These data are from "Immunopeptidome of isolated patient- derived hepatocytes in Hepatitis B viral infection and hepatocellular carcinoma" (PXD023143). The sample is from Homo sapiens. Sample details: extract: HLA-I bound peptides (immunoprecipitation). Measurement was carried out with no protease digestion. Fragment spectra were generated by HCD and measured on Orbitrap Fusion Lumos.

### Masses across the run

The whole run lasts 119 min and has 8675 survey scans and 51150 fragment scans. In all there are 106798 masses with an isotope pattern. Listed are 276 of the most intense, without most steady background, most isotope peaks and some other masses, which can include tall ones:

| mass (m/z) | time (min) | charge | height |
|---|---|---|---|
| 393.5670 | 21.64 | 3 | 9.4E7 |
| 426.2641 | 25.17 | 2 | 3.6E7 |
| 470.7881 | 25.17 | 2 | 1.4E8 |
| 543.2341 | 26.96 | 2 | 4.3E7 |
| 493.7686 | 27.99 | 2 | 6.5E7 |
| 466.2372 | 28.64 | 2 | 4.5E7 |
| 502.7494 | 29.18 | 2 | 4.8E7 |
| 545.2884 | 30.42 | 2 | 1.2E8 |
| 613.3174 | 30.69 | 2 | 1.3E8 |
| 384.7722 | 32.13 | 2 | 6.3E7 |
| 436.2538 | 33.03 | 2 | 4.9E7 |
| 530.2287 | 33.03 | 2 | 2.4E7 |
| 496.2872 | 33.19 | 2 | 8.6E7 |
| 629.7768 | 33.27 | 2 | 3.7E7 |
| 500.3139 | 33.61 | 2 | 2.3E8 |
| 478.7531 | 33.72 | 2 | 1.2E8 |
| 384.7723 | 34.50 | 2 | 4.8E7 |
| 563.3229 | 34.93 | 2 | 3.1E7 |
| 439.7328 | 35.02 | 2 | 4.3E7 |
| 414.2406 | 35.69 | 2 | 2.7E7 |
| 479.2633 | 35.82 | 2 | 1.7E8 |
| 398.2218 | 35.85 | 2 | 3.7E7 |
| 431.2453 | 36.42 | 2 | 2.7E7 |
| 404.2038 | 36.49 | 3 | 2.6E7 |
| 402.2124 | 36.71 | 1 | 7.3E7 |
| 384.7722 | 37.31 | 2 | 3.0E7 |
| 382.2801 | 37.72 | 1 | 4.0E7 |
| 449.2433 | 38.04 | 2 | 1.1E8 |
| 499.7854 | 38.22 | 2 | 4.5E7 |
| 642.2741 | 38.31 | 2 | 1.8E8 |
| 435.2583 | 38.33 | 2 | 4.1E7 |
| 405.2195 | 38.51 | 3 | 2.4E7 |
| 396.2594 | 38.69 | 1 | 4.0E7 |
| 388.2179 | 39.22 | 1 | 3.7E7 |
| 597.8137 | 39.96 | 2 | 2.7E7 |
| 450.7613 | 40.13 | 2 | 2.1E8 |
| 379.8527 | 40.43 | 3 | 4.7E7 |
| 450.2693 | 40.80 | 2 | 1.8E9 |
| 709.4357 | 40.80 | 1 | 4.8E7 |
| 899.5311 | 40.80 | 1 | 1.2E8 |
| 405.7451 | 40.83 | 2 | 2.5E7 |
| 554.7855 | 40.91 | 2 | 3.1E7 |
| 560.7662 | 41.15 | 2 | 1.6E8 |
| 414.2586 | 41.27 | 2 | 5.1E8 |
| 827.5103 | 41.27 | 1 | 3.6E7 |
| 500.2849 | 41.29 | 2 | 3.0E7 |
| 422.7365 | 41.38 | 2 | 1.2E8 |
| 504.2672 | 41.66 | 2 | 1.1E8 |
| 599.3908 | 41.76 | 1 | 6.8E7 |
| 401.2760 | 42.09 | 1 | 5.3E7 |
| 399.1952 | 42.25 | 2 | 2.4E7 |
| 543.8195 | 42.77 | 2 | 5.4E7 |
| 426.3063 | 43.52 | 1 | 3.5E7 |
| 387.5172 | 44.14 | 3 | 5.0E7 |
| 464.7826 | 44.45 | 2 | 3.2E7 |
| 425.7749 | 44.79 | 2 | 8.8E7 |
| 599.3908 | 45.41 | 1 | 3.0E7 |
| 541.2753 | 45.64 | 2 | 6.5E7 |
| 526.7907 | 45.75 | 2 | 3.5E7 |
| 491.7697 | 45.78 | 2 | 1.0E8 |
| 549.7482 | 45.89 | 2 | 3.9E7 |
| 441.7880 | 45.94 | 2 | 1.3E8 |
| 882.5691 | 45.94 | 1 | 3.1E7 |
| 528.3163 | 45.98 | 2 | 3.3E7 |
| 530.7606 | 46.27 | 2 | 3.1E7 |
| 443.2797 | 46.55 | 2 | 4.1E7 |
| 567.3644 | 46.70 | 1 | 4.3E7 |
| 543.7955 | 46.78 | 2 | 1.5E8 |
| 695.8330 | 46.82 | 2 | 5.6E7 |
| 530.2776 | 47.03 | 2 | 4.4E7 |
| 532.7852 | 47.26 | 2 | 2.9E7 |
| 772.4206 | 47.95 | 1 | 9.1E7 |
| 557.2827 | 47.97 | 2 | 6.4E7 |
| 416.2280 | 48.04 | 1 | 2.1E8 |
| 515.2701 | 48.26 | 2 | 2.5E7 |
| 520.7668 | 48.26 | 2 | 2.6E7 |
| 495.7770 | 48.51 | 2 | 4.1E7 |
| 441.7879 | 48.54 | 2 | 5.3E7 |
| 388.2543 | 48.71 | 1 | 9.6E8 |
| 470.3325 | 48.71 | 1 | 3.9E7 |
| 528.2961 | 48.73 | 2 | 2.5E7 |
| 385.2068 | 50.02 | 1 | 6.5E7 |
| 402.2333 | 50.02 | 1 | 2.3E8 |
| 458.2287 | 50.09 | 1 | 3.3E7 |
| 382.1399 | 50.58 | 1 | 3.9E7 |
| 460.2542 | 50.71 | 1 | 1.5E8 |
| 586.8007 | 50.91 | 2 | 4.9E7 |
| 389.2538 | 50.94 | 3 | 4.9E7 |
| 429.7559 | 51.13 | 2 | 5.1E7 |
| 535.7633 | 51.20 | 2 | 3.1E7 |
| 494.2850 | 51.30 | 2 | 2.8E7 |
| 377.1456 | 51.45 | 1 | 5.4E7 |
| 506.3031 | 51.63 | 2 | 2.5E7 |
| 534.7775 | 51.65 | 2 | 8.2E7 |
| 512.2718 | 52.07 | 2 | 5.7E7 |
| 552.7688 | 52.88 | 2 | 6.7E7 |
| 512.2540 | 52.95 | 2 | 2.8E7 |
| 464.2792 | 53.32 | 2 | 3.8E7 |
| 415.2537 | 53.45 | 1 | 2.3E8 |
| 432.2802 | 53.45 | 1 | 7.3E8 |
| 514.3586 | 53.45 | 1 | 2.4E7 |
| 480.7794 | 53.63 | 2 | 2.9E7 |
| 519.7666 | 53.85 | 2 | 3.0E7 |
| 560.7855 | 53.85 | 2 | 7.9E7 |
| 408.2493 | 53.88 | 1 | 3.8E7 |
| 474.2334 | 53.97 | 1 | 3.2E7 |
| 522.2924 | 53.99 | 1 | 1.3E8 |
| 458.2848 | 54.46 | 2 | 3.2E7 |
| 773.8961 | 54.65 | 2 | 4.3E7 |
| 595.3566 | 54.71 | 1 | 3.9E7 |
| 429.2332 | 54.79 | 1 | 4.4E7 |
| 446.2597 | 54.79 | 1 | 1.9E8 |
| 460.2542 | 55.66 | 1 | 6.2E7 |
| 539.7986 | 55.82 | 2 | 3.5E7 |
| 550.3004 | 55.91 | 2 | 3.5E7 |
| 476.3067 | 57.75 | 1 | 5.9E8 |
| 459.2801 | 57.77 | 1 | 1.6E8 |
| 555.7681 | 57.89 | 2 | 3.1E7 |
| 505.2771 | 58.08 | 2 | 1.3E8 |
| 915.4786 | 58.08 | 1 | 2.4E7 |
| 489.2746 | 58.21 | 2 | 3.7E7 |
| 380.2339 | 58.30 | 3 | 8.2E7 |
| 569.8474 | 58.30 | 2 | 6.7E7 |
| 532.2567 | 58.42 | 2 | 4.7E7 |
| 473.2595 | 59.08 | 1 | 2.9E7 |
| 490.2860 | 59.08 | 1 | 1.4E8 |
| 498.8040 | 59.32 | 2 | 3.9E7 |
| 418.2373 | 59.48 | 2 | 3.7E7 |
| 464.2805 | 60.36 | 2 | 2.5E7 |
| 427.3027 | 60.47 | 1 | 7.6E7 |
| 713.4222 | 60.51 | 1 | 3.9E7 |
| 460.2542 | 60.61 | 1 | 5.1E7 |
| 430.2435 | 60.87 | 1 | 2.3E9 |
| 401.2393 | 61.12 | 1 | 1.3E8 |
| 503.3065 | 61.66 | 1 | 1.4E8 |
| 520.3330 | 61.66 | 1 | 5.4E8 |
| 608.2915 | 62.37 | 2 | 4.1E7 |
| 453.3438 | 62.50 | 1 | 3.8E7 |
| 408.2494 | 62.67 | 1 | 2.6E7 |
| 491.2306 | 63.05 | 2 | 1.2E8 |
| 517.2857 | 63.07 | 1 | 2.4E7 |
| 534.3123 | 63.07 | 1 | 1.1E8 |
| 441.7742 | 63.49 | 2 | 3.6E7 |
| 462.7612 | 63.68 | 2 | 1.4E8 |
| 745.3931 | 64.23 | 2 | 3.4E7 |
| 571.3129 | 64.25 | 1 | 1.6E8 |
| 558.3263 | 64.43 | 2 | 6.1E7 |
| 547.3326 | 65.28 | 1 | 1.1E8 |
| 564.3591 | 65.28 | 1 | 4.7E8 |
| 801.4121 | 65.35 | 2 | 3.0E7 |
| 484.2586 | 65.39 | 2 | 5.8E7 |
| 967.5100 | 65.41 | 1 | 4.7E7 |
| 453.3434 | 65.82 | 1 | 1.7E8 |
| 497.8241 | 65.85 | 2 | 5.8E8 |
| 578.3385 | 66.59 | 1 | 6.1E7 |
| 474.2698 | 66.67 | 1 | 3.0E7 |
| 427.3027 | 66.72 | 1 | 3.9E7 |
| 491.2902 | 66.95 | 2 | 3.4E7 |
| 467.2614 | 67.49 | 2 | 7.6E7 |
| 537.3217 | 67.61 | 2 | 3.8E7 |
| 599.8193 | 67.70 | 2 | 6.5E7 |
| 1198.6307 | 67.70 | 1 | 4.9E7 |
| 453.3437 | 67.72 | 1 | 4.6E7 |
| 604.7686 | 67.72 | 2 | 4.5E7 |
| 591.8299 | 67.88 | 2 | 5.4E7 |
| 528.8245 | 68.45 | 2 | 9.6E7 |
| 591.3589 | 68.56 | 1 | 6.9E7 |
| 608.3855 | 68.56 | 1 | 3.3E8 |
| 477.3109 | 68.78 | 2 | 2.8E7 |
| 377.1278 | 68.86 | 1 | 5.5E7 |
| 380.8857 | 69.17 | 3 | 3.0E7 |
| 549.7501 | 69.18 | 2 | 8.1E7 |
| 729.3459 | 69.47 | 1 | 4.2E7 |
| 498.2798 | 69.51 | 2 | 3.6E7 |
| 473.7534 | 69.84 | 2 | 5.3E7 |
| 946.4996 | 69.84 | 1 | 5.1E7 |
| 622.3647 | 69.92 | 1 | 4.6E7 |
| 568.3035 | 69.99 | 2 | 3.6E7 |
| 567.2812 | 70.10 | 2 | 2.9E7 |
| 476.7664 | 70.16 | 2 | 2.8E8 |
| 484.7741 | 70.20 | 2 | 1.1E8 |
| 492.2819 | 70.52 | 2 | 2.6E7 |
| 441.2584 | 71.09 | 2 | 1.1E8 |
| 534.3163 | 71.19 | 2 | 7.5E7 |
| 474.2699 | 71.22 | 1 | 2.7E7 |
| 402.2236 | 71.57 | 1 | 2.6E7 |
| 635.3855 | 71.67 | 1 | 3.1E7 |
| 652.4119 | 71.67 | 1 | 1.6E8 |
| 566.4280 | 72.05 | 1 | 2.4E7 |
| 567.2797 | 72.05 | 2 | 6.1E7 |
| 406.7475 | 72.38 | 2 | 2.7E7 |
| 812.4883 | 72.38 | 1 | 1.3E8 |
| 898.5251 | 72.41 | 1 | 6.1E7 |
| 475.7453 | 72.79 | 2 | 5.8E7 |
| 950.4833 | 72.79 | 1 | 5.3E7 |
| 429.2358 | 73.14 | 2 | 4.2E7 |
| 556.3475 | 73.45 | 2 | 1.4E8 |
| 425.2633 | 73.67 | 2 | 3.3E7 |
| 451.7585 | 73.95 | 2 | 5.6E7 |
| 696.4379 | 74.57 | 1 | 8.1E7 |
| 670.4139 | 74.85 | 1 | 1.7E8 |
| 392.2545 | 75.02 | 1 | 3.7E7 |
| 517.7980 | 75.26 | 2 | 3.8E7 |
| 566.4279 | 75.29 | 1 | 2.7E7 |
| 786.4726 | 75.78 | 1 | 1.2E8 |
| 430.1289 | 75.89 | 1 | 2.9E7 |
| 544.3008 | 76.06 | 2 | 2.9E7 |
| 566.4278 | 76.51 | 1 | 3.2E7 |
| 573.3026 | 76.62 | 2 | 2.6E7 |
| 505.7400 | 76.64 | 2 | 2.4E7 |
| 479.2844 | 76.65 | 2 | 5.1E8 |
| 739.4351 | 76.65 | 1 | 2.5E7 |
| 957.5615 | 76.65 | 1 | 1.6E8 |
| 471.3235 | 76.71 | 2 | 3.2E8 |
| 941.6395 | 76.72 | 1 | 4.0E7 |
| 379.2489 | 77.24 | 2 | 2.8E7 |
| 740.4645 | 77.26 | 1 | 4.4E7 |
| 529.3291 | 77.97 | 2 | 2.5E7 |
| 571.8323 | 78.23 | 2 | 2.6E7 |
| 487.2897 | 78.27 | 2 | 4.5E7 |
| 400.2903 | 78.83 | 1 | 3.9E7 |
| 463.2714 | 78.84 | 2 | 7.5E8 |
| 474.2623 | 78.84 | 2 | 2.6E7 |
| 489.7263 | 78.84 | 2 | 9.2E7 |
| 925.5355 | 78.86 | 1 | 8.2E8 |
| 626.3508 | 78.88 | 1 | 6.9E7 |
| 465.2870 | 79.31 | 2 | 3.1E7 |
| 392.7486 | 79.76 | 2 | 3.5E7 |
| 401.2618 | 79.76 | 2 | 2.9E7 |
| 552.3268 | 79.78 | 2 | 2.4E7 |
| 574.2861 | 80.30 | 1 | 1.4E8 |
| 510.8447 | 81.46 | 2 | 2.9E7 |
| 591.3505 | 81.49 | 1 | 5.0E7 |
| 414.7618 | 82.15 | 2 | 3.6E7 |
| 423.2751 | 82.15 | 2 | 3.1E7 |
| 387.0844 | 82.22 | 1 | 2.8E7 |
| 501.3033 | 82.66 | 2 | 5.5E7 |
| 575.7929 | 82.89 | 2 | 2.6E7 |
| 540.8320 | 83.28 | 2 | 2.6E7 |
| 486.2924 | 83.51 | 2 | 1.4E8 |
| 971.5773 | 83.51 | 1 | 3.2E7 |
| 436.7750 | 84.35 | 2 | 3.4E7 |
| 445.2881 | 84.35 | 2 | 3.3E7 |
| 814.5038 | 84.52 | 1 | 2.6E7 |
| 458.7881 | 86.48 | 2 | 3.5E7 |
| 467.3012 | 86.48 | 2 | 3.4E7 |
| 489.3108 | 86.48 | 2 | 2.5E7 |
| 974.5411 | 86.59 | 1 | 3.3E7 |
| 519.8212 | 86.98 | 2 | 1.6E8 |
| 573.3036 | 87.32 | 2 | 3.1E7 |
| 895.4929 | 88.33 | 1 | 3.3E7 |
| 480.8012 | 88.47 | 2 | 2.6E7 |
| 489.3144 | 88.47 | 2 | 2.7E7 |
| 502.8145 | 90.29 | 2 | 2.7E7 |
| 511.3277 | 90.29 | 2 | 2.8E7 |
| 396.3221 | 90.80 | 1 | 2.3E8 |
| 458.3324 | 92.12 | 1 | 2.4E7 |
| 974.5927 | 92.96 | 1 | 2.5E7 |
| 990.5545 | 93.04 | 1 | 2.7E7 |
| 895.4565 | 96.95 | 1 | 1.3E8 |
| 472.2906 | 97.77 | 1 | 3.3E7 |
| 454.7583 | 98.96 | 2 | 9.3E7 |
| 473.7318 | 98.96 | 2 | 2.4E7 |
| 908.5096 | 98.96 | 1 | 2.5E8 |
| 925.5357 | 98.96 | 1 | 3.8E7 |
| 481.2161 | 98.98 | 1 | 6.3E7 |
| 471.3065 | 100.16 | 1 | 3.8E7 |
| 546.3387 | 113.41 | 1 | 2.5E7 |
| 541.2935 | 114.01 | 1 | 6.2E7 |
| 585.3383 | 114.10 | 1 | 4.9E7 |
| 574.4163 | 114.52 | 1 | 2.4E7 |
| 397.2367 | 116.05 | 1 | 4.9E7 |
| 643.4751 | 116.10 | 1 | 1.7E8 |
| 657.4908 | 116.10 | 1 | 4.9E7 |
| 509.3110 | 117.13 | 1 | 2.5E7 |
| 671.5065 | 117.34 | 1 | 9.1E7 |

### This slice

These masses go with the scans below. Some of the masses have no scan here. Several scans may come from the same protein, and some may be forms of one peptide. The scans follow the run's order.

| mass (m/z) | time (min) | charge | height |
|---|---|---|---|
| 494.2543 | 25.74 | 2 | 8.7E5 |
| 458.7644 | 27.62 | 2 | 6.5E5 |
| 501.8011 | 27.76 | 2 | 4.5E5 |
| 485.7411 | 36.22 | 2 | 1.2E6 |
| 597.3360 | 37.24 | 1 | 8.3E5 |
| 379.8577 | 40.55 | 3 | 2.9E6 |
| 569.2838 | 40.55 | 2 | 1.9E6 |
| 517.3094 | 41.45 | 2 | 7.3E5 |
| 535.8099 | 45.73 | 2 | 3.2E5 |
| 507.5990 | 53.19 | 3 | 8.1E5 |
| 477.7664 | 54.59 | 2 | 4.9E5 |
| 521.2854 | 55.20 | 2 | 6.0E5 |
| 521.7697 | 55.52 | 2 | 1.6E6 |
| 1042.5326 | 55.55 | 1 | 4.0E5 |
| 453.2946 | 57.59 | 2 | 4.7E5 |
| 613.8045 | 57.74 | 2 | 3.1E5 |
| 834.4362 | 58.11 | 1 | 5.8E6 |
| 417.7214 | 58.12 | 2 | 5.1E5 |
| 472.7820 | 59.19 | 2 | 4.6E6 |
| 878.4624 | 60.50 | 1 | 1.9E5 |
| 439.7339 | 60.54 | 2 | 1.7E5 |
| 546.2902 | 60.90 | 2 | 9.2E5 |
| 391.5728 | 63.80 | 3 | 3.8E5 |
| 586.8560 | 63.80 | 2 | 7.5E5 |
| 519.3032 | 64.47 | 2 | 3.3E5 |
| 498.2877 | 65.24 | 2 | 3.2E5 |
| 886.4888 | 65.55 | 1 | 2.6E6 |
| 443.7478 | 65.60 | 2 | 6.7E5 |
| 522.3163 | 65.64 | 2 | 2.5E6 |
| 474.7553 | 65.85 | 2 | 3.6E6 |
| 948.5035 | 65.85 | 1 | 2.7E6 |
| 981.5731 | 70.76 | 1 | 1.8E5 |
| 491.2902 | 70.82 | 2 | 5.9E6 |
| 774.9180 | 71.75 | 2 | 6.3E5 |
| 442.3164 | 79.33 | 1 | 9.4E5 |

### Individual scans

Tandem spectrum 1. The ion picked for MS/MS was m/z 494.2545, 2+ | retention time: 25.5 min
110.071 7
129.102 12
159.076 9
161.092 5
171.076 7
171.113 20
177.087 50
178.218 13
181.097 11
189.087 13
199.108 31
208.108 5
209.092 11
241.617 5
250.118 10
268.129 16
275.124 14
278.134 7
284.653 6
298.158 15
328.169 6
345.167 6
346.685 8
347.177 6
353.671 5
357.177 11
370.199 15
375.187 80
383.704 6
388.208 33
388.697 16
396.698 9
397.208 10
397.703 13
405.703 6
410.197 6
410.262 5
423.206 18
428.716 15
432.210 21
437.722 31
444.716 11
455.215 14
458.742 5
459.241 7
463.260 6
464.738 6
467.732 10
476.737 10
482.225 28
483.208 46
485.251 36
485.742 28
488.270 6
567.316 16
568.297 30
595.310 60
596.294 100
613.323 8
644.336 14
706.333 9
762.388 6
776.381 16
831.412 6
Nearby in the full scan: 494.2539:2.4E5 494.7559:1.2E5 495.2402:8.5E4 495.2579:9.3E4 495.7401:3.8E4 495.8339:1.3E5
What each peak is:
y2 +SA 177.087
y3 +T 278.134
y4 +P 375.187
y5 +I 488.270
y7 +HH 762.388
b5 613.323
y2-H2O 159.076
y4-H2O 357.177
b2-H2O 208.108
b2-NH3 209.092
b3-H2O 345.167
b4-H2O 482.225
b4-NH3 483.208
b4-H2O++ 241.617
b5-H2O 595.310
b5-NH3 596.294
b5-H2O++ 298.158
b6-H2O++ 346.685
b6-NH3++ 347.177
b7-H2O++ 397.208
b7-NH3++ 397.703
precursor-H2O++ 485.251
precursor-NH3++ 485.742
int. TS-CO 161.092
int. TS-H2O 171.076
int. PT-CO 171.113
int. PT-H2O 181.097
int. TS 189.087
int. PT 199.108
int. HH 275.124
int. HHI 388.208
imm(H) 110.071
Interpretation: QPHHIPTSA (confidence 99%)

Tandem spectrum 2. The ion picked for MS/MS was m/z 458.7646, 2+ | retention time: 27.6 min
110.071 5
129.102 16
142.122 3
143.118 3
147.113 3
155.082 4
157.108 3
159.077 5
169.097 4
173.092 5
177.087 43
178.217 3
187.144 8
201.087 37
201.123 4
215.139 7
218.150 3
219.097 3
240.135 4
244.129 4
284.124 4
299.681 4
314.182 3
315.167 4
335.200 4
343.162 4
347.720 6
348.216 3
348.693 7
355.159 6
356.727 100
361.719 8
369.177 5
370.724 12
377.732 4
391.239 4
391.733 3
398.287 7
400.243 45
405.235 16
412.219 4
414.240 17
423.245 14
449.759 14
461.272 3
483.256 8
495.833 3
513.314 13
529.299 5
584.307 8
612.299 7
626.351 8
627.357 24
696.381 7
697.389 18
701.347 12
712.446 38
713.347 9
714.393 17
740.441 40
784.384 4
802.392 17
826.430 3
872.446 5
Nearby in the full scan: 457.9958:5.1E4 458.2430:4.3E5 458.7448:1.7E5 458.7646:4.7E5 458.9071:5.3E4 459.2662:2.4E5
What each peak is:
y2 +SA 177.087
b3 +RLK 398.287
b4 +D 513.314
b6 +GG 627.357
b6++ 314.182
b7 +L 740.441
b7++ 370.724
b8++ +S 414.240
y2-H2O 159.077
y7-H2O++ 315.167
b7-H2O++ 361.719
b8-H2O++ 405.235
a7 712.446
precursor-H2O++ 449.759
int. DGGL 343.162
Interpretation: RLKDGGLSA (confidence 99%)

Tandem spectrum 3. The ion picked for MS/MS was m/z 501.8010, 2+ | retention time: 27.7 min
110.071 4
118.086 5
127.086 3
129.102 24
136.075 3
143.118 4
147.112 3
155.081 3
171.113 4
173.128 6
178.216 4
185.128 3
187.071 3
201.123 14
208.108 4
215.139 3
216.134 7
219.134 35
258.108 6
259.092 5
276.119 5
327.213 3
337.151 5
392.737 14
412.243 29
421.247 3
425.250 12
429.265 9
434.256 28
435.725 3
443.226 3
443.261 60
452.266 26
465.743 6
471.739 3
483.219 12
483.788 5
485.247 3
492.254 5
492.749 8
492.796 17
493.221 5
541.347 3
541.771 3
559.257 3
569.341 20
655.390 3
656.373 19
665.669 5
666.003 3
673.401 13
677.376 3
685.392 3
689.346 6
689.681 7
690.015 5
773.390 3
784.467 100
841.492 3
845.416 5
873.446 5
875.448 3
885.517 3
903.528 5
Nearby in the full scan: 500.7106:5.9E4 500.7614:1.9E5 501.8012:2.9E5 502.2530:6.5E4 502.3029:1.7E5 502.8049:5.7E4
What each peak is:
y1 +V 118.086
y2 +T 219.134
y4 +SK 434.256
y8 903.528
y8++ 452.266
b2 +VA 171.113
b3 +R 327.213
b5 +IE 569.341
b6 +S 656.373
b7 +K 784.467
b7++ 392.737
b8 +T 885.517
b8++ 443.261
y2-H2O 201.123
a2 143.118
a5 541.347
precursor-H2O++ 492.796
int. SK 216.134
Interpretation: VARIESKTV (confidence 99%)

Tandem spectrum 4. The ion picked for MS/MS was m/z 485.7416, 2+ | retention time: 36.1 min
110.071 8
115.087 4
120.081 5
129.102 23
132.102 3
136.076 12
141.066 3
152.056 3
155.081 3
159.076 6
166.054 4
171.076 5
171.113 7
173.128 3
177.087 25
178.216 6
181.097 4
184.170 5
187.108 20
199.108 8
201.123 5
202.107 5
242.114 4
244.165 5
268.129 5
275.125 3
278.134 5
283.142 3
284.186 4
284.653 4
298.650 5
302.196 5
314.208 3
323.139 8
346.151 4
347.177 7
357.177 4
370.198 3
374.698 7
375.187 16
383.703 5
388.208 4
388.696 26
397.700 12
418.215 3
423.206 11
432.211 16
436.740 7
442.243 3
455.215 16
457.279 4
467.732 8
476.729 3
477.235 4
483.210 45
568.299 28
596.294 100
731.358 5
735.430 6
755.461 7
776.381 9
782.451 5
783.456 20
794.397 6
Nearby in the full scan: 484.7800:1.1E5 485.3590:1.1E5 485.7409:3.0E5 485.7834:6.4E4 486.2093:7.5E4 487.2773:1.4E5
Relative to scan 1, this peptide measures about 17.03 Da lighter. Shared peaks include that scan's y2, y3 and y4. Moved by the same mass: that scan's b5 to 596.294.
What each peak is:
y2 +SA 177.087
y3 +T 278.134
y4 +P 375.187
b3 +(pyro)-QPH 346.151
b4 +H 483.210
b5 +I 596.294
b5++ 298.650
b6++ +P 347.177
b7 +T 794.397
b7++ 397.700
y2-H2O 159.076
y4-H2O 357.177
b7-H2O 776.381
b7-H2O++ 388.696
b8-H2O++ 432.211
a2 181.097
a4 455.215
a5 568.299
int. PT-CO 171.113
int. PT 199.108
int. HH 275.125
int. HHI 388.208
imm(H) 110.071
Interpretation: (pyro)-QPHHIPTSA (confidence 99%)

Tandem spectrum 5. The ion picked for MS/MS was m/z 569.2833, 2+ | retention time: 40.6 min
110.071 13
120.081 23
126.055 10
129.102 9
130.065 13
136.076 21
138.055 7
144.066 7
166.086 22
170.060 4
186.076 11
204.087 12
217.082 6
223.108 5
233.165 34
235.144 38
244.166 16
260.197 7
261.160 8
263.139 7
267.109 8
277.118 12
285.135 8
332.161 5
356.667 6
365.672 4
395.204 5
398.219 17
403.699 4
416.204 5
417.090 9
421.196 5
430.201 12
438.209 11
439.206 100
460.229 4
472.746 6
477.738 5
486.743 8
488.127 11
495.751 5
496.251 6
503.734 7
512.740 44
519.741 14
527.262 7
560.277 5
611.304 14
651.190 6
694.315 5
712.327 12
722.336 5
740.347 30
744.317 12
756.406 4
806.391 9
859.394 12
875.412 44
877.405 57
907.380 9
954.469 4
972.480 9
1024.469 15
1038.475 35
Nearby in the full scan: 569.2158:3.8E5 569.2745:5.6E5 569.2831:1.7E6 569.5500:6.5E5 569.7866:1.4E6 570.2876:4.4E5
What each peak is:
y1 +F 166.086
y5 611.304
y6 +E 740.347
y7 +H 877.405
y7++ 439.206
y8 +F 1024.469
y8++ 512.740
b2 +IF 261.160
b3 +H 398.219
b4 +E 527.262
b6 +KT 756.406
b8 +SE 972.480
b8++ 486.743
y2-H2O 277.118
y6-H2O 722.336
y7-H2O 859.394
y7-H2O++ 430.201
y8-H2O++ 503.734
b8-H2O 954.469
b8-H2O++ 477.738
a2 233.165
precursor-H2O++ 560.277
int. SE 217.082
int. HE 267.109
int. FH 285.135
int. HEK 395.204
int. HEKT 496.251
imm(H) 110.071
imm(F) 120.081
Interpretation: IFHEKTSEF (confidence 99%)

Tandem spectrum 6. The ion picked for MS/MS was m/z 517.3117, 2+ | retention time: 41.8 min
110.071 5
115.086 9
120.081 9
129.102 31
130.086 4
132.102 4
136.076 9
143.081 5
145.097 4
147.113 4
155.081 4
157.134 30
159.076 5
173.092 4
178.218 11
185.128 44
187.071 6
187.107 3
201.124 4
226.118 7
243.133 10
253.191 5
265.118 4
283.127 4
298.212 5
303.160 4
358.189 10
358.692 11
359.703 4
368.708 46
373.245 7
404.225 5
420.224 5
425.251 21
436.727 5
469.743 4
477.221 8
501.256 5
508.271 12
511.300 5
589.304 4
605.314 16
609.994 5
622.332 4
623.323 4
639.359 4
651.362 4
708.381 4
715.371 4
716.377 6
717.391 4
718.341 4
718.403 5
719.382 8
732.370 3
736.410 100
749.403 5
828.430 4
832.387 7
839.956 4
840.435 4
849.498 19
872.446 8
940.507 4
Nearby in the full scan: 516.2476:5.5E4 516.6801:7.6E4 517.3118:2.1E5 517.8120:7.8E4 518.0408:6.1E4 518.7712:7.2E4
What each peak is:
y1 +L 132.102
y4 +NHK 511.300
y5 +Q 639.359
y6 +P 736.410
y6++ 368.708
y7 +L 849.498
y7++ 425.251
b2 +AL 185.128
b3 +L 298.212
y5-NH3 622.332
y6-NH3 719.382
a2 157.134
int. PQ 226.118
int. PQNH 477.221
int. PQNHK 605.314
imm(H) 110.071
Interpretation: ALLPQNHKL (confidence 98%)

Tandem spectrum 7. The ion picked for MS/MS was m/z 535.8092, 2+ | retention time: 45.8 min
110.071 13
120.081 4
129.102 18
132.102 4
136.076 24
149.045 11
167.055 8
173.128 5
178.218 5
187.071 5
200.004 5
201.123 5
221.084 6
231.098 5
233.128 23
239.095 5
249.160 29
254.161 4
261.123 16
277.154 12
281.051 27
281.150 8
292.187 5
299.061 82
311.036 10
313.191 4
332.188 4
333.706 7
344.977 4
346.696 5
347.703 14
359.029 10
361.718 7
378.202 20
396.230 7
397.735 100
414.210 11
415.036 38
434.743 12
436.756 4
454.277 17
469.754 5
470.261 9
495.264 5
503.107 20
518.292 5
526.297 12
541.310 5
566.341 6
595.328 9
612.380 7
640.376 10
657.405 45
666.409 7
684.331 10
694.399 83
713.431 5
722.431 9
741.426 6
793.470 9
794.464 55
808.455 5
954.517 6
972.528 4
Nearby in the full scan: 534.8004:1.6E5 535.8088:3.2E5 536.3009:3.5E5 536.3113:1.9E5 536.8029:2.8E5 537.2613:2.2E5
What each peak is:
y1 +L 132.102
y6 657.405
y7 +H 794.464
y7++ 397.735
y8++ +L 454.277
b2 +YL 277.154
b3 +H 414.210
b7++ 434.743
b8++ +A 470.261
y6-NH3 640.376
a2 249.160
imm(H) 110.071
imm(Y) 136.076
Interpretation: YLHGRLQAL (confidence 99%)

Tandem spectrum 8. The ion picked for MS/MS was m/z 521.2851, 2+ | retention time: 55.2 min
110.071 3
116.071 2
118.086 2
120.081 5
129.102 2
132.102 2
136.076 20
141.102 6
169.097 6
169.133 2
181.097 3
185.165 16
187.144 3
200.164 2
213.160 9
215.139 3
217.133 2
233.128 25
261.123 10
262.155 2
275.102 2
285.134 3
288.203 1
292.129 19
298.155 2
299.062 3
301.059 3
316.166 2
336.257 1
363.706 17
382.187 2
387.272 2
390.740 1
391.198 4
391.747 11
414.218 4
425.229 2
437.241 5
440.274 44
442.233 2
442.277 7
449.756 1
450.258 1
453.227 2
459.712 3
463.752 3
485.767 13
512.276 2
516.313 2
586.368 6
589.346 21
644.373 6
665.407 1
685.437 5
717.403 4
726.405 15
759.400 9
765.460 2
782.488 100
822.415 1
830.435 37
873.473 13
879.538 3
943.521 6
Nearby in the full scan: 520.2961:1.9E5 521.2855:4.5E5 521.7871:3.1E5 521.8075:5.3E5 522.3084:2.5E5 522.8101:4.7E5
What each peak is:
y1 +P 116.071
y2 +V 215.139
y4 +AR 442.277
y5 +F 589.346
y6 +H 726.405
y6++ 363.706
y7 +F 873.473
y7++ 437.241
y8++ +P 485.767
b2 +AP 169.097
b3 +F 316.166
b4 +H 453.227
b7++ +FAR 414.218
b8++ +V 463.752
b3-H2O 298.155
a2 141.102
a4 425.229
precursor-H2O++ 512.276
int. PFH 382.187
imm(H) 110.071
imm(F) 120.081
Interpretation: APFHFARVP (confidence 99%)

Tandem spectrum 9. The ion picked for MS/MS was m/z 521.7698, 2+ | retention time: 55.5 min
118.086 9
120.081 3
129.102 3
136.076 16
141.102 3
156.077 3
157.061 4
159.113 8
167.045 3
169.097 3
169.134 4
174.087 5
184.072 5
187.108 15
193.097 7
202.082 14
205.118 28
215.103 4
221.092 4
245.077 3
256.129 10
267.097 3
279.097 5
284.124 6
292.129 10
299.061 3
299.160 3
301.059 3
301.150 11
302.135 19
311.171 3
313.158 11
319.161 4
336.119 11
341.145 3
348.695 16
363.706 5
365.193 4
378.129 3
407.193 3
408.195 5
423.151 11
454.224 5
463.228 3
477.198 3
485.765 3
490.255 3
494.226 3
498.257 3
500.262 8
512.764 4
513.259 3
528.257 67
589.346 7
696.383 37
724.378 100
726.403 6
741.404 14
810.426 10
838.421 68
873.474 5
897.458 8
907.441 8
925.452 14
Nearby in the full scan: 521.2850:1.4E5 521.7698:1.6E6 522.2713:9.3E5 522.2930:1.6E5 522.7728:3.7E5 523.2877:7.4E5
What each peak is:
y1 +V 118.086
y2 +S 205.118
y3 +N 319.161
b3 +(pyro)-QPR 365.193
b4 +Y 528.257
b5++ +P 313.158
b6 +V 724.378
b7 +N 838.421
b8 +S 925.452
b8++ 463.228
y2-H2O 187.108
y3-H2O 301.150
y3-NH3 302.135
y5-NH3 498.257
b8-H2O 907.441
b8-H2O++ 454.224
a4 500.262
a6 696.383
a7 810.426
a8 897.458
precursor-H2O++ 512.764
precursor-NH3++ 513.259
int. NS-CO 174.087
int. NS-H2O 184.072
int. NS 202.082
int. PVN 311.171
imm(Y) 136.076
Interpretation: (pyro)-QPRYPVNSV (confidence 99%)

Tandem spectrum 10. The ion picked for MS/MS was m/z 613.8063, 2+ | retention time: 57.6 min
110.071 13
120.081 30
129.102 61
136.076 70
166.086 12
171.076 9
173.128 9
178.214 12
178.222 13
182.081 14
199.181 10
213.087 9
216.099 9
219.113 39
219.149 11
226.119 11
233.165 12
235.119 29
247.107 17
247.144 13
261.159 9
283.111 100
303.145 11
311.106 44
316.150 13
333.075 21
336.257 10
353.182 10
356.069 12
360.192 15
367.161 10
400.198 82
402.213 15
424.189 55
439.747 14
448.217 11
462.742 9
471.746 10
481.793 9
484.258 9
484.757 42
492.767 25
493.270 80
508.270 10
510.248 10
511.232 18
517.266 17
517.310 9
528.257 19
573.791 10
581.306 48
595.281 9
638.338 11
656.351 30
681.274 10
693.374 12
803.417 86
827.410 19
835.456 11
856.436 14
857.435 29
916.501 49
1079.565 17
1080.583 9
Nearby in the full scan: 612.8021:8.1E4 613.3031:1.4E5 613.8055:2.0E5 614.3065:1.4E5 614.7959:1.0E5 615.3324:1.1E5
What each peak is:
y1 +F 166.086
y2 +H 303.145
y3 +P 400.198
y4 +Q 528.257
y5 +K 656.351
y6 +F 803.417
y6++ 402.213
y7 +I 916.501
y8 +Y 1079.565
b2 +M(ox)Y 311.106
b3 +I 424.189
b6 +FKQ 827.410
y4-H2O 510.248
y4-NH3 511.232
b2-CH4SO 247.107
b3-CH4SO 360.192
a2 283.111
int. QP 226.119
int. IF-CO 233.165
int. PH 235.119
int. IF 261.159
int. IFKQ 517.310
imm(H) 110.071
imm(F) 120.081
imm(Y) 136.076
Interpretation: M(ox)YIFKQPHF (confidence 99%)

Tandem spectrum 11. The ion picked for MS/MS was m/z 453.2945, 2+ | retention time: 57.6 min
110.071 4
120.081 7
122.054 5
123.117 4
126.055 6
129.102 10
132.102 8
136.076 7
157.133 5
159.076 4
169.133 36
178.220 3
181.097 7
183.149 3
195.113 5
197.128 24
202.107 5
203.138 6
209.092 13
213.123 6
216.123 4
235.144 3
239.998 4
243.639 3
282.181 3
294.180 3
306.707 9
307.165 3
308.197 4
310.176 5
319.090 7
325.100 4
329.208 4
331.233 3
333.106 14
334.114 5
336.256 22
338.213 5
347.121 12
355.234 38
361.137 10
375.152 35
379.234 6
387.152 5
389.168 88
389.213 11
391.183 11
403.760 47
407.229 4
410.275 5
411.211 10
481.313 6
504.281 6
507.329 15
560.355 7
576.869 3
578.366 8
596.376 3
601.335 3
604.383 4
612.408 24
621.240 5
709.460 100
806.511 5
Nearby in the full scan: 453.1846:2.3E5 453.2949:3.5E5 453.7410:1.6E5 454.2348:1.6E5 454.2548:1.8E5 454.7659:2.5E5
What each peak is:
y1 +I 132.102
y2 +A 203.138
y3 +K 331.233
y6 +PLA 612.408
y6++ 306.707
y7 +P 709.460
y7++ 355.234
y8 +P 806.511
y8++ 403.760
b2 +VP 197.128
b3 +P 294.180
b8-NH3++ 379.234
a2 169.133
int. PP 195.113
int. PLA 282.181
int. PPL 308.197
int. PLAK 410.275
int. PLAKA 481.313
int. PPLAK 507.329
int. PPLAKA 578.366
int. PPPLAK 604.383
Interpretation: VPPPLAKAI (confidence 99%)

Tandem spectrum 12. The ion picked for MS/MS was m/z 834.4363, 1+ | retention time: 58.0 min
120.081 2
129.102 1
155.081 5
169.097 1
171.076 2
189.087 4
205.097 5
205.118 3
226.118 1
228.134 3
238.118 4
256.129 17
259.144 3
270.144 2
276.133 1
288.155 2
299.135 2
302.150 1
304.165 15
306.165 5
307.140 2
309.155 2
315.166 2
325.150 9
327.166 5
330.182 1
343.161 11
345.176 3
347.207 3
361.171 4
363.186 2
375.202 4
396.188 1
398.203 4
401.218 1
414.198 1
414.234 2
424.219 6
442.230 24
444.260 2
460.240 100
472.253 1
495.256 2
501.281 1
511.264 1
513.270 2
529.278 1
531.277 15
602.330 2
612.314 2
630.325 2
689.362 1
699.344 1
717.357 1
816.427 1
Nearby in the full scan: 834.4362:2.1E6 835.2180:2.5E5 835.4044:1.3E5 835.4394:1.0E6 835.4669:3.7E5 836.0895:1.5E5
What each peak is:
y2 +SV 205.118
y3 +T 306.165
y4 +G 363.186
y5 +P 460.240
y6 +A 531.277
b2 +FG 205.097
b3 +V 304.165
b4 +A 375.202
b5 +P 472.253
b6 +G 529.278
b7 +T 630.325
b8 +S 717.357
y3-H2O 288.155
y4-H2O 345.176
y5-H2O 442.230
y6-H2O 513.270
b6-H2O 511.264
b7-H2O 612.314
b8-H2O 699.344
a4 347.207
a5 444.260
a6 501.281
a7 602.330
a8 689.362
precursor-H2O 816.427
int. PG 155.081
int. AP 169.097
int. TS-H2O 171.076
int. TS 189.087
int. APG 226.118
int. GVA 228.134
int. PGT-H2O 238.118
int. PGT 256.129
int. APGT 327.166
int. PGTS 343.161
imm(F) 120.081
Interpretation: FGVAPGTSV (confidence 99%)

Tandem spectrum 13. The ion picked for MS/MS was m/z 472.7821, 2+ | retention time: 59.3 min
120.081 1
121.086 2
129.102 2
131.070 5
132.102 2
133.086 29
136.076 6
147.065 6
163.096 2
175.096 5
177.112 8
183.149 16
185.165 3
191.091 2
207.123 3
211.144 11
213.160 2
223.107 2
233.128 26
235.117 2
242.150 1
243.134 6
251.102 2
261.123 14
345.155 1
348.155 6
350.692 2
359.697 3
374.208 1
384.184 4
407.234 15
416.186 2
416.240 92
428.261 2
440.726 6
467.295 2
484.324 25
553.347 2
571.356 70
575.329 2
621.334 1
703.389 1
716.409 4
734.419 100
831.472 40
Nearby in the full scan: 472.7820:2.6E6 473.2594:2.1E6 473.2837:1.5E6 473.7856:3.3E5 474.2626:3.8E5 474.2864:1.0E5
What each peak is:
y1 +L 132.102
y4 +PRV 484.324
y5 +S 571.356
y6 +Y 734.419
y7 +P 831.472
y7++ 416.240
b2 +LP 211.144
b3 +Y 374.208
b7++ 407.234
y2-H2O 213.160
y4-NH3 467.295
y5-H2O 553.347
y6-H2O 716.409
a2 183.149
int. YS-CO 223.107
int. PY-CO 233.128
int. YS 251.102
int. PY 261.123
int. PYS 348.155
imm(Y) 136.076
Interpretation: LPYSPRVL (confidence 99%)

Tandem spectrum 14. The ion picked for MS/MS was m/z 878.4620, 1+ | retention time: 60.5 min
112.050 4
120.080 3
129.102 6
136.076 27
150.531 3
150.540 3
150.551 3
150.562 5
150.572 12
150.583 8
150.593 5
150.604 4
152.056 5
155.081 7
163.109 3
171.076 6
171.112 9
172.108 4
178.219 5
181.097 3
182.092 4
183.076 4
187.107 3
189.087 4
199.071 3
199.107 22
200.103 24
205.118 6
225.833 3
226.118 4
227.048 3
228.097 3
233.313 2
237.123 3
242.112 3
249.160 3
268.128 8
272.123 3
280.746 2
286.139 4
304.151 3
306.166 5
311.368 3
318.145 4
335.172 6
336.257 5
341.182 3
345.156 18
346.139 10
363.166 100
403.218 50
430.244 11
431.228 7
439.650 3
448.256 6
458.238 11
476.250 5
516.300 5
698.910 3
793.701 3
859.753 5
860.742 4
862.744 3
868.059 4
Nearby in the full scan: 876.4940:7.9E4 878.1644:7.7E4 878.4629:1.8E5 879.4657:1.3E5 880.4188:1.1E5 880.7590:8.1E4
What each peak is:
y2 +SV 205.118
y3 +T 306.166
y4 +P 403.218
y5 +I 516.300
b2 +QA 200.103
b3 +Y 363.166
b4 +I 476.250
y2-H2O 187.107
b4-H2O 458.238
a2 172.108
a3 335.172
a4 448.256
int. TS-H2O 171.076
int. PT-CO 171.112
int. PT-H2O 181.097
int. TS 189.087
int. PT 199.107
int. PTS-H2O 268.128
int. PTS 286.139
imm(Y) 136.076
Interpretation: QAYIPTSV (confidence 98%)

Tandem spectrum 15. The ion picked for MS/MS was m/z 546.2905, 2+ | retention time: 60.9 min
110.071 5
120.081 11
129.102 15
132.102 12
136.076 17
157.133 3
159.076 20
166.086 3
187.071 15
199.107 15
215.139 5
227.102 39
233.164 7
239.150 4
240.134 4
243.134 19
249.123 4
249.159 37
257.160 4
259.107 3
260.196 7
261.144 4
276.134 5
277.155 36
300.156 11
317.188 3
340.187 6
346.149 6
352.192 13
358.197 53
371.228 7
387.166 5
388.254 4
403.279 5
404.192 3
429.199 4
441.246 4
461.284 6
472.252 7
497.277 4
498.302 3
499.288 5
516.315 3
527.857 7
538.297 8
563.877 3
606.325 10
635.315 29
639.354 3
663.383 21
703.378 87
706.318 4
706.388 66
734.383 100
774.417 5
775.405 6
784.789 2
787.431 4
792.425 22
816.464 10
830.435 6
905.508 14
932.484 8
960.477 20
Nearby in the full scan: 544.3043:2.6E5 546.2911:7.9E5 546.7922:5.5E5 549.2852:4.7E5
What each peak is:
y1 +L 132.102
y2 +K 260.196
y3 +Q 388.254
y4 +Q 516.315
y5 +F 663.383
y6 +E 792.425
y7 +L 905.508
b2 +DA 187.071
b3 +L 300.156
b4 +E 429.199
b8 960.477
y3-NH3 371.228
y4-H2O 498.302
y4-NH3 499.288
y6-H2O 774.417
y6-NH3 775.405
a2 159.076
a8 932.484
int. FQQ 404.192
imm(F) 120.081
Interpretation: DALEFQQKL (confidence 99%)

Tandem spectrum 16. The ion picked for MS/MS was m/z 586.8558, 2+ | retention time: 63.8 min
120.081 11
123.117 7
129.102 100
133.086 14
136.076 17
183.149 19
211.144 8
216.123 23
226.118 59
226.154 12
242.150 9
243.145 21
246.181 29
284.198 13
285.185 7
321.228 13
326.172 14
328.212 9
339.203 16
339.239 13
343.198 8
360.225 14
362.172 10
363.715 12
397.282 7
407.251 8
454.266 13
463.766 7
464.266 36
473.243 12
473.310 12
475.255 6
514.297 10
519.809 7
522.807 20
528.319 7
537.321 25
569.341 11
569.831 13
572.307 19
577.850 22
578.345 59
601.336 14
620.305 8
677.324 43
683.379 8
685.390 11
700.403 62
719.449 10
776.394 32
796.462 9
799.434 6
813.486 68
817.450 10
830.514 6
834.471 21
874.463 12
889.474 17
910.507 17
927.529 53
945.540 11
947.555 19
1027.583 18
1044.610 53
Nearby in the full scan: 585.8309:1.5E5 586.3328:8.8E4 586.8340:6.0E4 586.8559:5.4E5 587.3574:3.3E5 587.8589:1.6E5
What each peak is:
y2 +KV 246.181
y3 +N 360.225
y4 +L 473.310
y6 +FV 719.449
y7 +D 834.471
y8 +I 947.555
y9 +P 1044.610
y9++ 522.807
b2 +KP 226.154
b3 +I 339.239
b4 +D 454.266
b5 +F 601.336
b6 +V 700.403
b7 +L 813.486
b7++ 407.251
b8 +N 927.529
b8++ 464.266
b9++ +K 528.319
y3-NH3 343.198
y7-NH3 817.450
y9-NH3 1027.583
y9-NH3++ 514.297
b3-H2O 321.228
b6-NH3 683.379
b7-NH3 796.462
b8-NH3 910.507
precursor-H2O++ 577.850
precursor-NH3++ 578.345
int. PI-CO 183.149
int. PI 211.144
int. NK 243.145
int. PID 326.172
int. DFV 362.172
int. PIDF 473.243
int. IDFV 475.255
int. PIDFV 572.307
int. PIDFVL 685.390
imm(F) 120.081
Interpretation: KPIDFVLNKV (confidence 99%)

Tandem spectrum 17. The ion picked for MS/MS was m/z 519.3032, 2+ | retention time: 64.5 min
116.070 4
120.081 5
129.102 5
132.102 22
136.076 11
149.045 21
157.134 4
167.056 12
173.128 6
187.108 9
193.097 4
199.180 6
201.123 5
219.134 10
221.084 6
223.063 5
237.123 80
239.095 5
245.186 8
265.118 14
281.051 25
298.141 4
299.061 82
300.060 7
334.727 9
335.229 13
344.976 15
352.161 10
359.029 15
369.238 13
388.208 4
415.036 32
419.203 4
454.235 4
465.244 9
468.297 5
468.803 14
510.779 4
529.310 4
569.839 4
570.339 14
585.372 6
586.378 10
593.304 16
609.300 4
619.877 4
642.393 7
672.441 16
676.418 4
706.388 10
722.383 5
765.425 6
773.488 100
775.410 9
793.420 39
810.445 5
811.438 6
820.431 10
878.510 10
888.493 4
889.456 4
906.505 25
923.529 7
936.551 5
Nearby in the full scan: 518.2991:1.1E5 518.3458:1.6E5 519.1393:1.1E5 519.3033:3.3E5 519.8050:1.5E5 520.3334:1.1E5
What each peak is:
y1 +I 132.102
y2 +I 245.186
y6 672.441
y7 +T 773.488
y8 +Y 936.551
b2 +TY 265.118
b5 +TSR 609.300
b6 +L 722.383
b7 +A 793.420
b8 +I 906.505
b7-H2O 775.410
b7-H2O++ 388.208
b8-H2O 888.493
a2 237.123
a7 765.425
a8 878.510
imm(Y) 136.076
Interpretation: TYTSRLAII (confidence 99%)
Further peaks fit a co-eluting peptide: DVHIQINSI, 2+, precursor 519.78. Ions: y2 219.134, b3 352.161, b4 465.244, b5 593.304, b6 706.388, b7 820.431, y8 923.529

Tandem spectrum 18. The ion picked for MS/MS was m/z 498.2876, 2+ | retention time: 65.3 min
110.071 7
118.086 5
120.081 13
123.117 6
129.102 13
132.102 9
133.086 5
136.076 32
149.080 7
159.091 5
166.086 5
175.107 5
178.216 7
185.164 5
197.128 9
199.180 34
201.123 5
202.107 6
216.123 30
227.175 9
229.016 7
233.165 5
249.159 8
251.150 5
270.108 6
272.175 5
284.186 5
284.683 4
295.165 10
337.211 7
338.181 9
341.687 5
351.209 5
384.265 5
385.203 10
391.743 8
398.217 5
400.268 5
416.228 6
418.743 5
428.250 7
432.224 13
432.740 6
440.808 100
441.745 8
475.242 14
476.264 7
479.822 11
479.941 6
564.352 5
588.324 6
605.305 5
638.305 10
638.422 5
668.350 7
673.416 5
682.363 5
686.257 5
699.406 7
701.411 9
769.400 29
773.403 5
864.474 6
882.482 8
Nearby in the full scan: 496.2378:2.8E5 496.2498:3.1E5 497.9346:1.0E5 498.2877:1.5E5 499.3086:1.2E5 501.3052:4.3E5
What each peak is:
y1 +L 132.102
y2 +Y 295.165
y3 +H 432.224
y5 +HL 682.363
y5++ 341.687
y6 +S 769.400
y6++ 385.203
y7 +L 882.482
y7++ 441.745
b2 +LL 227.175
b5 +SHL 564.352
b6 +H 701.411
b6++ 351.209
b7 +Y 864.474
b7++ 432.740
a2 199.180
a6 673.416
int. LSH 338.181
int. SHLH 475.242
imm(H) 110.071
imm(Y) 136.076
Interpretation: LLSHLHYL (confidence 99%)

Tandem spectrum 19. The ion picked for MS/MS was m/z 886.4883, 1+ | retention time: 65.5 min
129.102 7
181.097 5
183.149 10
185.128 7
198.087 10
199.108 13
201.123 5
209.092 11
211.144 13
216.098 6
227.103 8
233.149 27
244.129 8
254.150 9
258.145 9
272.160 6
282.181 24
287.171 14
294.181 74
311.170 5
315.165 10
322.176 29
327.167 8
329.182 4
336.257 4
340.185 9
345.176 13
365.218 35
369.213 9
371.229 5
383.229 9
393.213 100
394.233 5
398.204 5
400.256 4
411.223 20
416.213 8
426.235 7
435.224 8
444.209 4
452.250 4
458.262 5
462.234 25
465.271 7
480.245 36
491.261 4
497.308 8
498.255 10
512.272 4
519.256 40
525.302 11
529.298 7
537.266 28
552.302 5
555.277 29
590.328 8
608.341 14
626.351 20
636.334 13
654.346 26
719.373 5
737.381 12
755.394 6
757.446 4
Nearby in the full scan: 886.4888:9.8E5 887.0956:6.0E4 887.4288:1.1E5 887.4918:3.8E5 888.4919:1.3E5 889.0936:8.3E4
What each peak is:
y2 +TI 233.149
y8 757.446
b2 +EP 227.103
b3 +L 340.185
b4 +A 411.223
b5 +S 498.255
b6 +G 555.277
b7 +V 654.346
b8 +T 755.394
y4-H2O 371.229
y5-H2O 458.262
y6-H2O 529.298
b4-H2O 393.213
b5-H2O 480.245
b6-H2O 537.266
b7-H2O 636.334
b8-H2O 737.381
a2 199.108
a4 383.229
a7 626.351
int. ASG-H2O 198.087
int. ASG 216.098
int. SGV 244.129
int. LAS-H2O 254.150
int. GVT 258.145
int. LAS 272.160
int. PLA 282.181
int. ASGV 315.165
int. LASG 329.182
int. SGVT 345.176
int. PLAS 369.213
int. PLASG 426.235
int. PLASGV 525.302
Interpretation: EPLASGVTI (confidence 99%)

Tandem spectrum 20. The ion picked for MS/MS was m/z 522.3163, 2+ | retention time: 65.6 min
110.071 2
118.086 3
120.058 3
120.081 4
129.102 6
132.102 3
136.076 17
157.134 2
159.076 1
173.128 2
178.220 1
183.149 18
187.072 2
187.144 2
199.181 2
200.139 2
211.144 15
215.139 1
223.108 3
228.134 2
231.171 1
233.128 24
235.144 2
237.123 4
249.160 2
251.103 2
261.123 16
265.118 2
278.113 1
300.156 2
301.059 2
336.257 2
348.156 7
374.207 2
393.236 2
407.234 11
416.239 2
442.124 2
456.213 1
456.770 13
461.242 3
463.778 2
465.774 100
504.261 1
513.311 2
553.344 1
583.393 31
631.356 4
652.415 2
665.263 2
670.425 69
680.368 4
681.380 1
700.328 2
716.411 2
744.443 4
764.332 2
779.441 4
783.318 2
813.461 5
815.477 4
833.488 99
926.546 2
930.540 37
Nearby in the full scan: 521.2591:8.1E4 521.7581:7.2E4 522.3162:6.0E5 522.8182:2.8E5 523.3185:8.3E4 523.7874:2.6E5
Against scan 13, this peptide measures about 99.07 Da heavier. Shared peaks include that scan's b2, b3 and b7++. Moved by the same mass: that scan's y1 to 231.171 (y2 here), y4 to 583.393 (y5 here), y5 to 670.425 (y6 here), y6 to 833.488 (y7 here), y7 to 930.540 (y8 here).
What each peak is:
y1 +V 118.086
y2 +L 231.171
y5 +PRV 583.393
y6 +S 670.425
y7 +Y 833.488
y8 +P 930.540
y8++ 465.774
b2 +LP 211.144
b3 +Y 374.207
b4 +S 461.242
b7 +PRV 813.461
b7++ 407.234
b8 +L 926.546
b8++ 463.778
y6-H2O 652.415
y7-H2O 815.477
y8-H2O++ 456.770
a2 183.149
precursor-H2O++ 513.311
int. YS-CO 223.108
int. PY-CO 233.128
int. YS 251.103
int. PY 261.123
int. PYS 348.156
imm(Y) 136.076
Interpretation: LPYSPRVLV (confidence 99%)

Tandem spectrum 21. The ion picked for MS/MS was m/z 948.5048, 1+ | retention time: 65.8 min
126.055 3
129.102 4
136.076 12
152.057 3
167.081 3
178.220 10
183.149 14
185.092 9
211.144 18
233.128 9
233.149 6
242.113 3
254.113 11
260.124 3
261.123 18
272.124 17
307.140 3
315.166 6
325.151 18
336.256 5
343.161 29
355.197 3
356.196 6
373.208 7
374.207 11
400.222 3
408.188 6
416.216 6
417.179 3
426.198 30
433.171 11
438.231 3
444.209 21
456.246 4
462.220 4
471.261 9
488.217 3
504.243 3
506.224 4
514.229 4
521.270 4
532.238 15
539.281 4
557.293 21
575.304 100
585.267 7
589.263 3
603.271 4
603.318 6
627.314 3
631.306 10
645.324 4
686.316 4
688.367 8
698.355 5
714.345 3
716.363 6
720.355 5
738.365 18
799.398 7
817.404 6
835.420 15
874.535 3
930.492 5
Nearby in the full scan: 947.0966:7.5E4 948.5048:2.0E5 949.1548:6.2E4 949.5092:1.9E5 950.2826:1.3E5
What each peak is:
y2 +TL 233.149
y6 575.304
y7 +Y 738.365
y8 +P 835.420
b2 +LP 211.144
b3 +Y 374.207
b4 +P 471.261
b6 +SS 645.324
b7 +A 716.363
b8 +T 817.404
y4-H2O 373.208
y6-H2O 557.293
y7-H2O 720.355
b6-H2O 627.314
b7-H2O 698.355
b8-H2O 799.398
a2 183.149
a7 688.367
precursor-H2O 930.492
int. PS-H2O 167.081
int. PS 185.092
int. PY-CO 233.128
int. SAT-H2O 242.113
int. PSS-H2O 254.113
int. SAT 260.124
int. PY 261.123
int. PSS 272.124
int. PSSA 343.161
int. PSSAT 444.209
int. PYPSS 532.238
imm(Y) 136.076
Interpretation: LPYPSSATL (confidence 99%)

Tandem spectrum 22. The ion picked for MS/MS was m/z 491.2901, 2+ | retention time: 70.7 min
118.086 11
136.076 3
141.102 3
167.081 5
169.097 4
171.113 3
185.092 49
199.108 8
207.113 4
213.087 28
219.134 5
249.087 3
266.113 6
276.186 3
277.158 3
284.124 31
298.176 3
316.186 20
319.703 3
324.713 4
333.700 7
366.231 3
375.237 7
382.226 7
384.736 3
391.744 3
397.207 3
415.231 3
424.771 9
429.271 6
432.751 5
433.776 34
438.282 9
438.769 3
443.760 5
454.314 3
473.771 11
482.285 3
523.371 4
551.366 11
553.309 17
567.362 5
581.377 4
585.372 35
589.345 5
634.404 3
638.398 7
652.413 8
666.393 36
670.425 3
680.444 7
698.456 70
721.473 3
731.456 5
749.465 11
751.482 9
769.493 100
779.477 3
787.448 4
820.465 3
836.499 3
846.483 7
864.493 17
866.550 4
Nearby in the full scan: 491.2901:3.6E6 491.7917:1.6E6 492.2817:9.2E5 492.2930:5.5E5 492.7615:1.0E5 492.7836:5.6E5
What each peak is:
y1 +V 118.086
y2 +T 219.134
y3 +P 316.186
y4 +L 429.271
y5 +R 585.372
y6 +L 698.456
y7 +A 769.493
y8 +P 866.550
y8++ 433.776
b2 +DP 213.087
b3 +A 284.124
b4 +L 397.207
b5 +R 553.309
b5++ 277.158
b6 +L 666.393
b6++ 333.700
b7++ +P 382.226
b8 +T 864.493
b8++ 432.751
y3-H2O 298.176
y5-H2O 567.362
y6-H2O 680.444
y7-H2O 751.482
y8-H2O++ 424.771
b3-H2O 266.113
b8-H2O 846.483
a2 185.092
a6 638.398
a8 836.499
precursor-H2O++ 482.285
int. PA-CO 141.102
int. PA 169.097
int. PT-CO 171.113
int. PT 199.108
int. PALR 438.282
int. ALRL 454.314
int. PALRL 551.366
Interpretation: DPALRLPTV (confidence 99%)

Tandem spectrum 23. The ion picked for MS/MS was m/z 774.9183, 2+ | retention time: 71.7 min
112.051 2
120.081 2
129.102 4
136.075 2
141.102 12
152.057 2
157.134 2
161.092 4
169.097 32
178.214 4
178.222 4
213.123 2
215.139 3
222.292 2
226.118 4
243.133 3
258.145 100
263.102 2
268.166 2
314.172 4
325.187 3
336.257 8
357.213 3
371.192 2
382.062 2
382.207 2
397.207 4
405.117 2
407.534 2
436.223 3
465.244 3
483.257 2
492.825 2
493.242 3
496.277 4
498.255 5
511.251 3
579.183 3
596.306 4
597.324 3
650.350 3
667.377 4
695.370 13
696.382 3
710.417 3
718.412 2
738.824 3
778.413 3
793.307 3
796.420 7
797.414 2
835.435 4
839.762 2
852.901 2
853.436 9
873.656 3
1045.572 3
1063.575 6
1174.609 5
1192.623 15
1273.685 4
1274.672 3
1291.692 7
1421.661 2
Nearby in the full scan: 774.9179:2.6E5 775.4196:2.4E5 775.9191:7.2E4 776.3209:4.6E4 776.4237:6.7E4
What each peak is:
y2 +AA 161.092
y3 +P 258.145
y4 +V 357.213
y7 +PIE 696.382
b3 +LAE 314.172
b4 +G 371.192
b6 +PQ 596.306
b7 +V 695.370
b8 +T 796.420
b9 +G 853.436
b11 +PI 1063.575
b12 +E 1192.623
b13 +V 1291.692
b8-H2O 778.413
b9-H2O 835.435
b11-H2O 1045.572
b12-H2O 1174.609
b13-H2O 1273.685
b13-NH3 1274.672
a2 157.134
a7 667.377
int. PA-CO 141.102
int. PA 169.097
int. IE-CO 215.139
int. PQ 226.118
int. IE 243.133
int. GPI 268.166
int. PQV 325.187
int. GPQV 382.207
int. GPIE 397.207
int. PQVTG 483.257
Interpretation: LAEGPQVTGPIEVPAA (confidence 99%)

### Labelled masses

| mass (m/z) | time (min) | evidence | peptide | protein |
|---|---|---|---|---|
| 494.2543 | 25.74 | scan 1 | QPHHIPTSA | LASP1 |
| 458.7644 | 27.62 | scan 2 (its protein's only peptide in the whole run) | RLKDGGLSA | SETD1B (rests on one peptide) |
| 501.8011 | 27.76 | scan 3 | VARIESKTV | PCK1 |
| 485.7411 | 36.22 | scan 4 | (pyro)-QPHHIPTSA | LASP1 |
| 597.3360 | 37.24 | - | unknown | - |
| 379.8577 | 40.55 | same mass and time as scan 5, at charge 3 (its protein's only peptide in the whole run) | IFHEKTSEF | SLC7A2 (rests on one peptide) |
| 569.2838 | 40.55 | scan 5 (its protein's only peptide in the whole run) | IFHEKTSEF | SLC7A2 (rests on one peptide) |
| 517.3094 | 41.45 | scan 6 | ALLPQNHKL | SYMPK |
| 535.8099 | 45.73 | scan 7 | YLHGRLQAL | AGXT |
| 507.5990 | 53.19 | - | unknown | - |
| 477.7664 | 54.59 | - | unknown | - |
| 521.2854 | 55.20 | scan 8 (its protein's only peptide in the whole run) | APFHFARVP | P2RY13 (rests on one peptide) |
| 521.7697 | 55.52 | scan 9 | (pyro)-QPRYPVNSV | TCP1 |
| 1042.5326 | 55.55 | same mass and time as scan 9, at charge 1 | (pyro)-QPRYPVNSV | TCP1 |
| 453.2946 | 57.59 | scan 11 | VPPPLAKAI | DNMT1 |
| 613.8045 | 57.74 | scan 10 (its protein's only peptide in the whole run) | M(ox)YIFKQPHF | PHYHD1 (rests on one peptide) |
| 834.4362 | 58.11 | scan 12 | FGVAPGTSV | PCK1 |
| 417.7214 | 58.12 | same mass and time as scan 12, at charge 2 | FGVAPGTSV | PCK1 |
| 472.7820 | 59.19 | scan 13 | LPYSPRVL | CLN3 |
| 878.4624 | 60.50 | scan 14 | QAYIPTSV | HIPK3 |
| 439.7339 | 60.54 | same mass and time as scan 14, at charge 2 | QAYIPTSV | HIPK3 |
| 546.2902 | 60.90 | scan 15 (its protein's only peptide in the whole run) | DALEFQQKL | FYCO1 (rests on one peptide) |
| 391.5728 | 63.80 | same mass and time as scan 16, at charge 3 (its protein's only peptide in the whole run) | KPIDFVLNKV | ZNF800 (rests on one peptide) |
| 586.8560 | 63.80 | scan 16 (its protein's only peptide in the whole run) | KPIDFVLNKV | ZNF800 (rests on one peptide) |
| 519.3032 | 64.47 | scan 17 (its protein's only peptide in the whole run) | TYTSRLAII | PAN2 (rests on one peptide) |
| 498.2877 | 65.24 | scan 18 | LLSHLHYL | ERG |
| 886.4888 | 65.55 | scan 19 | EPLASGVTI | PCK1 |
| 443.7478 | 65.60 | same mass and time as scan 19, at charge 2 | EPLASGVTI | PCK1 |
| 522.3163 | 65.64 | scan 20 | LPYSPRVLV | CLN3 |
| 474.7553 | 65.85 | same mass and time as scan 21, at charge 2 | LPYPSSATL | HIPK3 |
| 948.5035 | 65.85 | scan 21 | LPYPSSATL | HIPK3 |
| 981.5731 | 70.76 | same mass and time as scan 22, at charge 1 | DPALRLPTV | AGXT |
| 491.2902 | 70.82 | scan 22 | DPALRLPTV | AGXT |
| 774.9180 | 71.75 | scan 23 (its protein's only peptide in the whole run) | LAEGPQVTGPIEVPAA | CRIP2 (rests on one peptide) |
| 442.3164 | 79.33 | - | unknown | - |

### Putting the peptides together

- Scans 3, 12 and 19: 3 peptides of Phosphoenolpyruvate carboxykinase, cytosolic [GTP] (PCK1, P35558). These scans cover residues 85-93, 333-341 and 375-383 of its 622 residues.
- Scans 7 and 22: 2 peptides of Alanine--glyoxylate aminotransferase (AGXT, P21549). These scans cover residues 297-305 and 313-321 of its 392 residues.
- Scans 13 and 20: 2 peptides of Battenin (CLN3, Q13286). These scans cover residues 122-130 of its 438 residues.
- Scans 14 and 21: 2 peptides of Homeodomain-interacting protein kinase 3 (HIPK3, Q9H422). These scans cover residues 1078-1085 and 1119-1127 of its 1215 residues.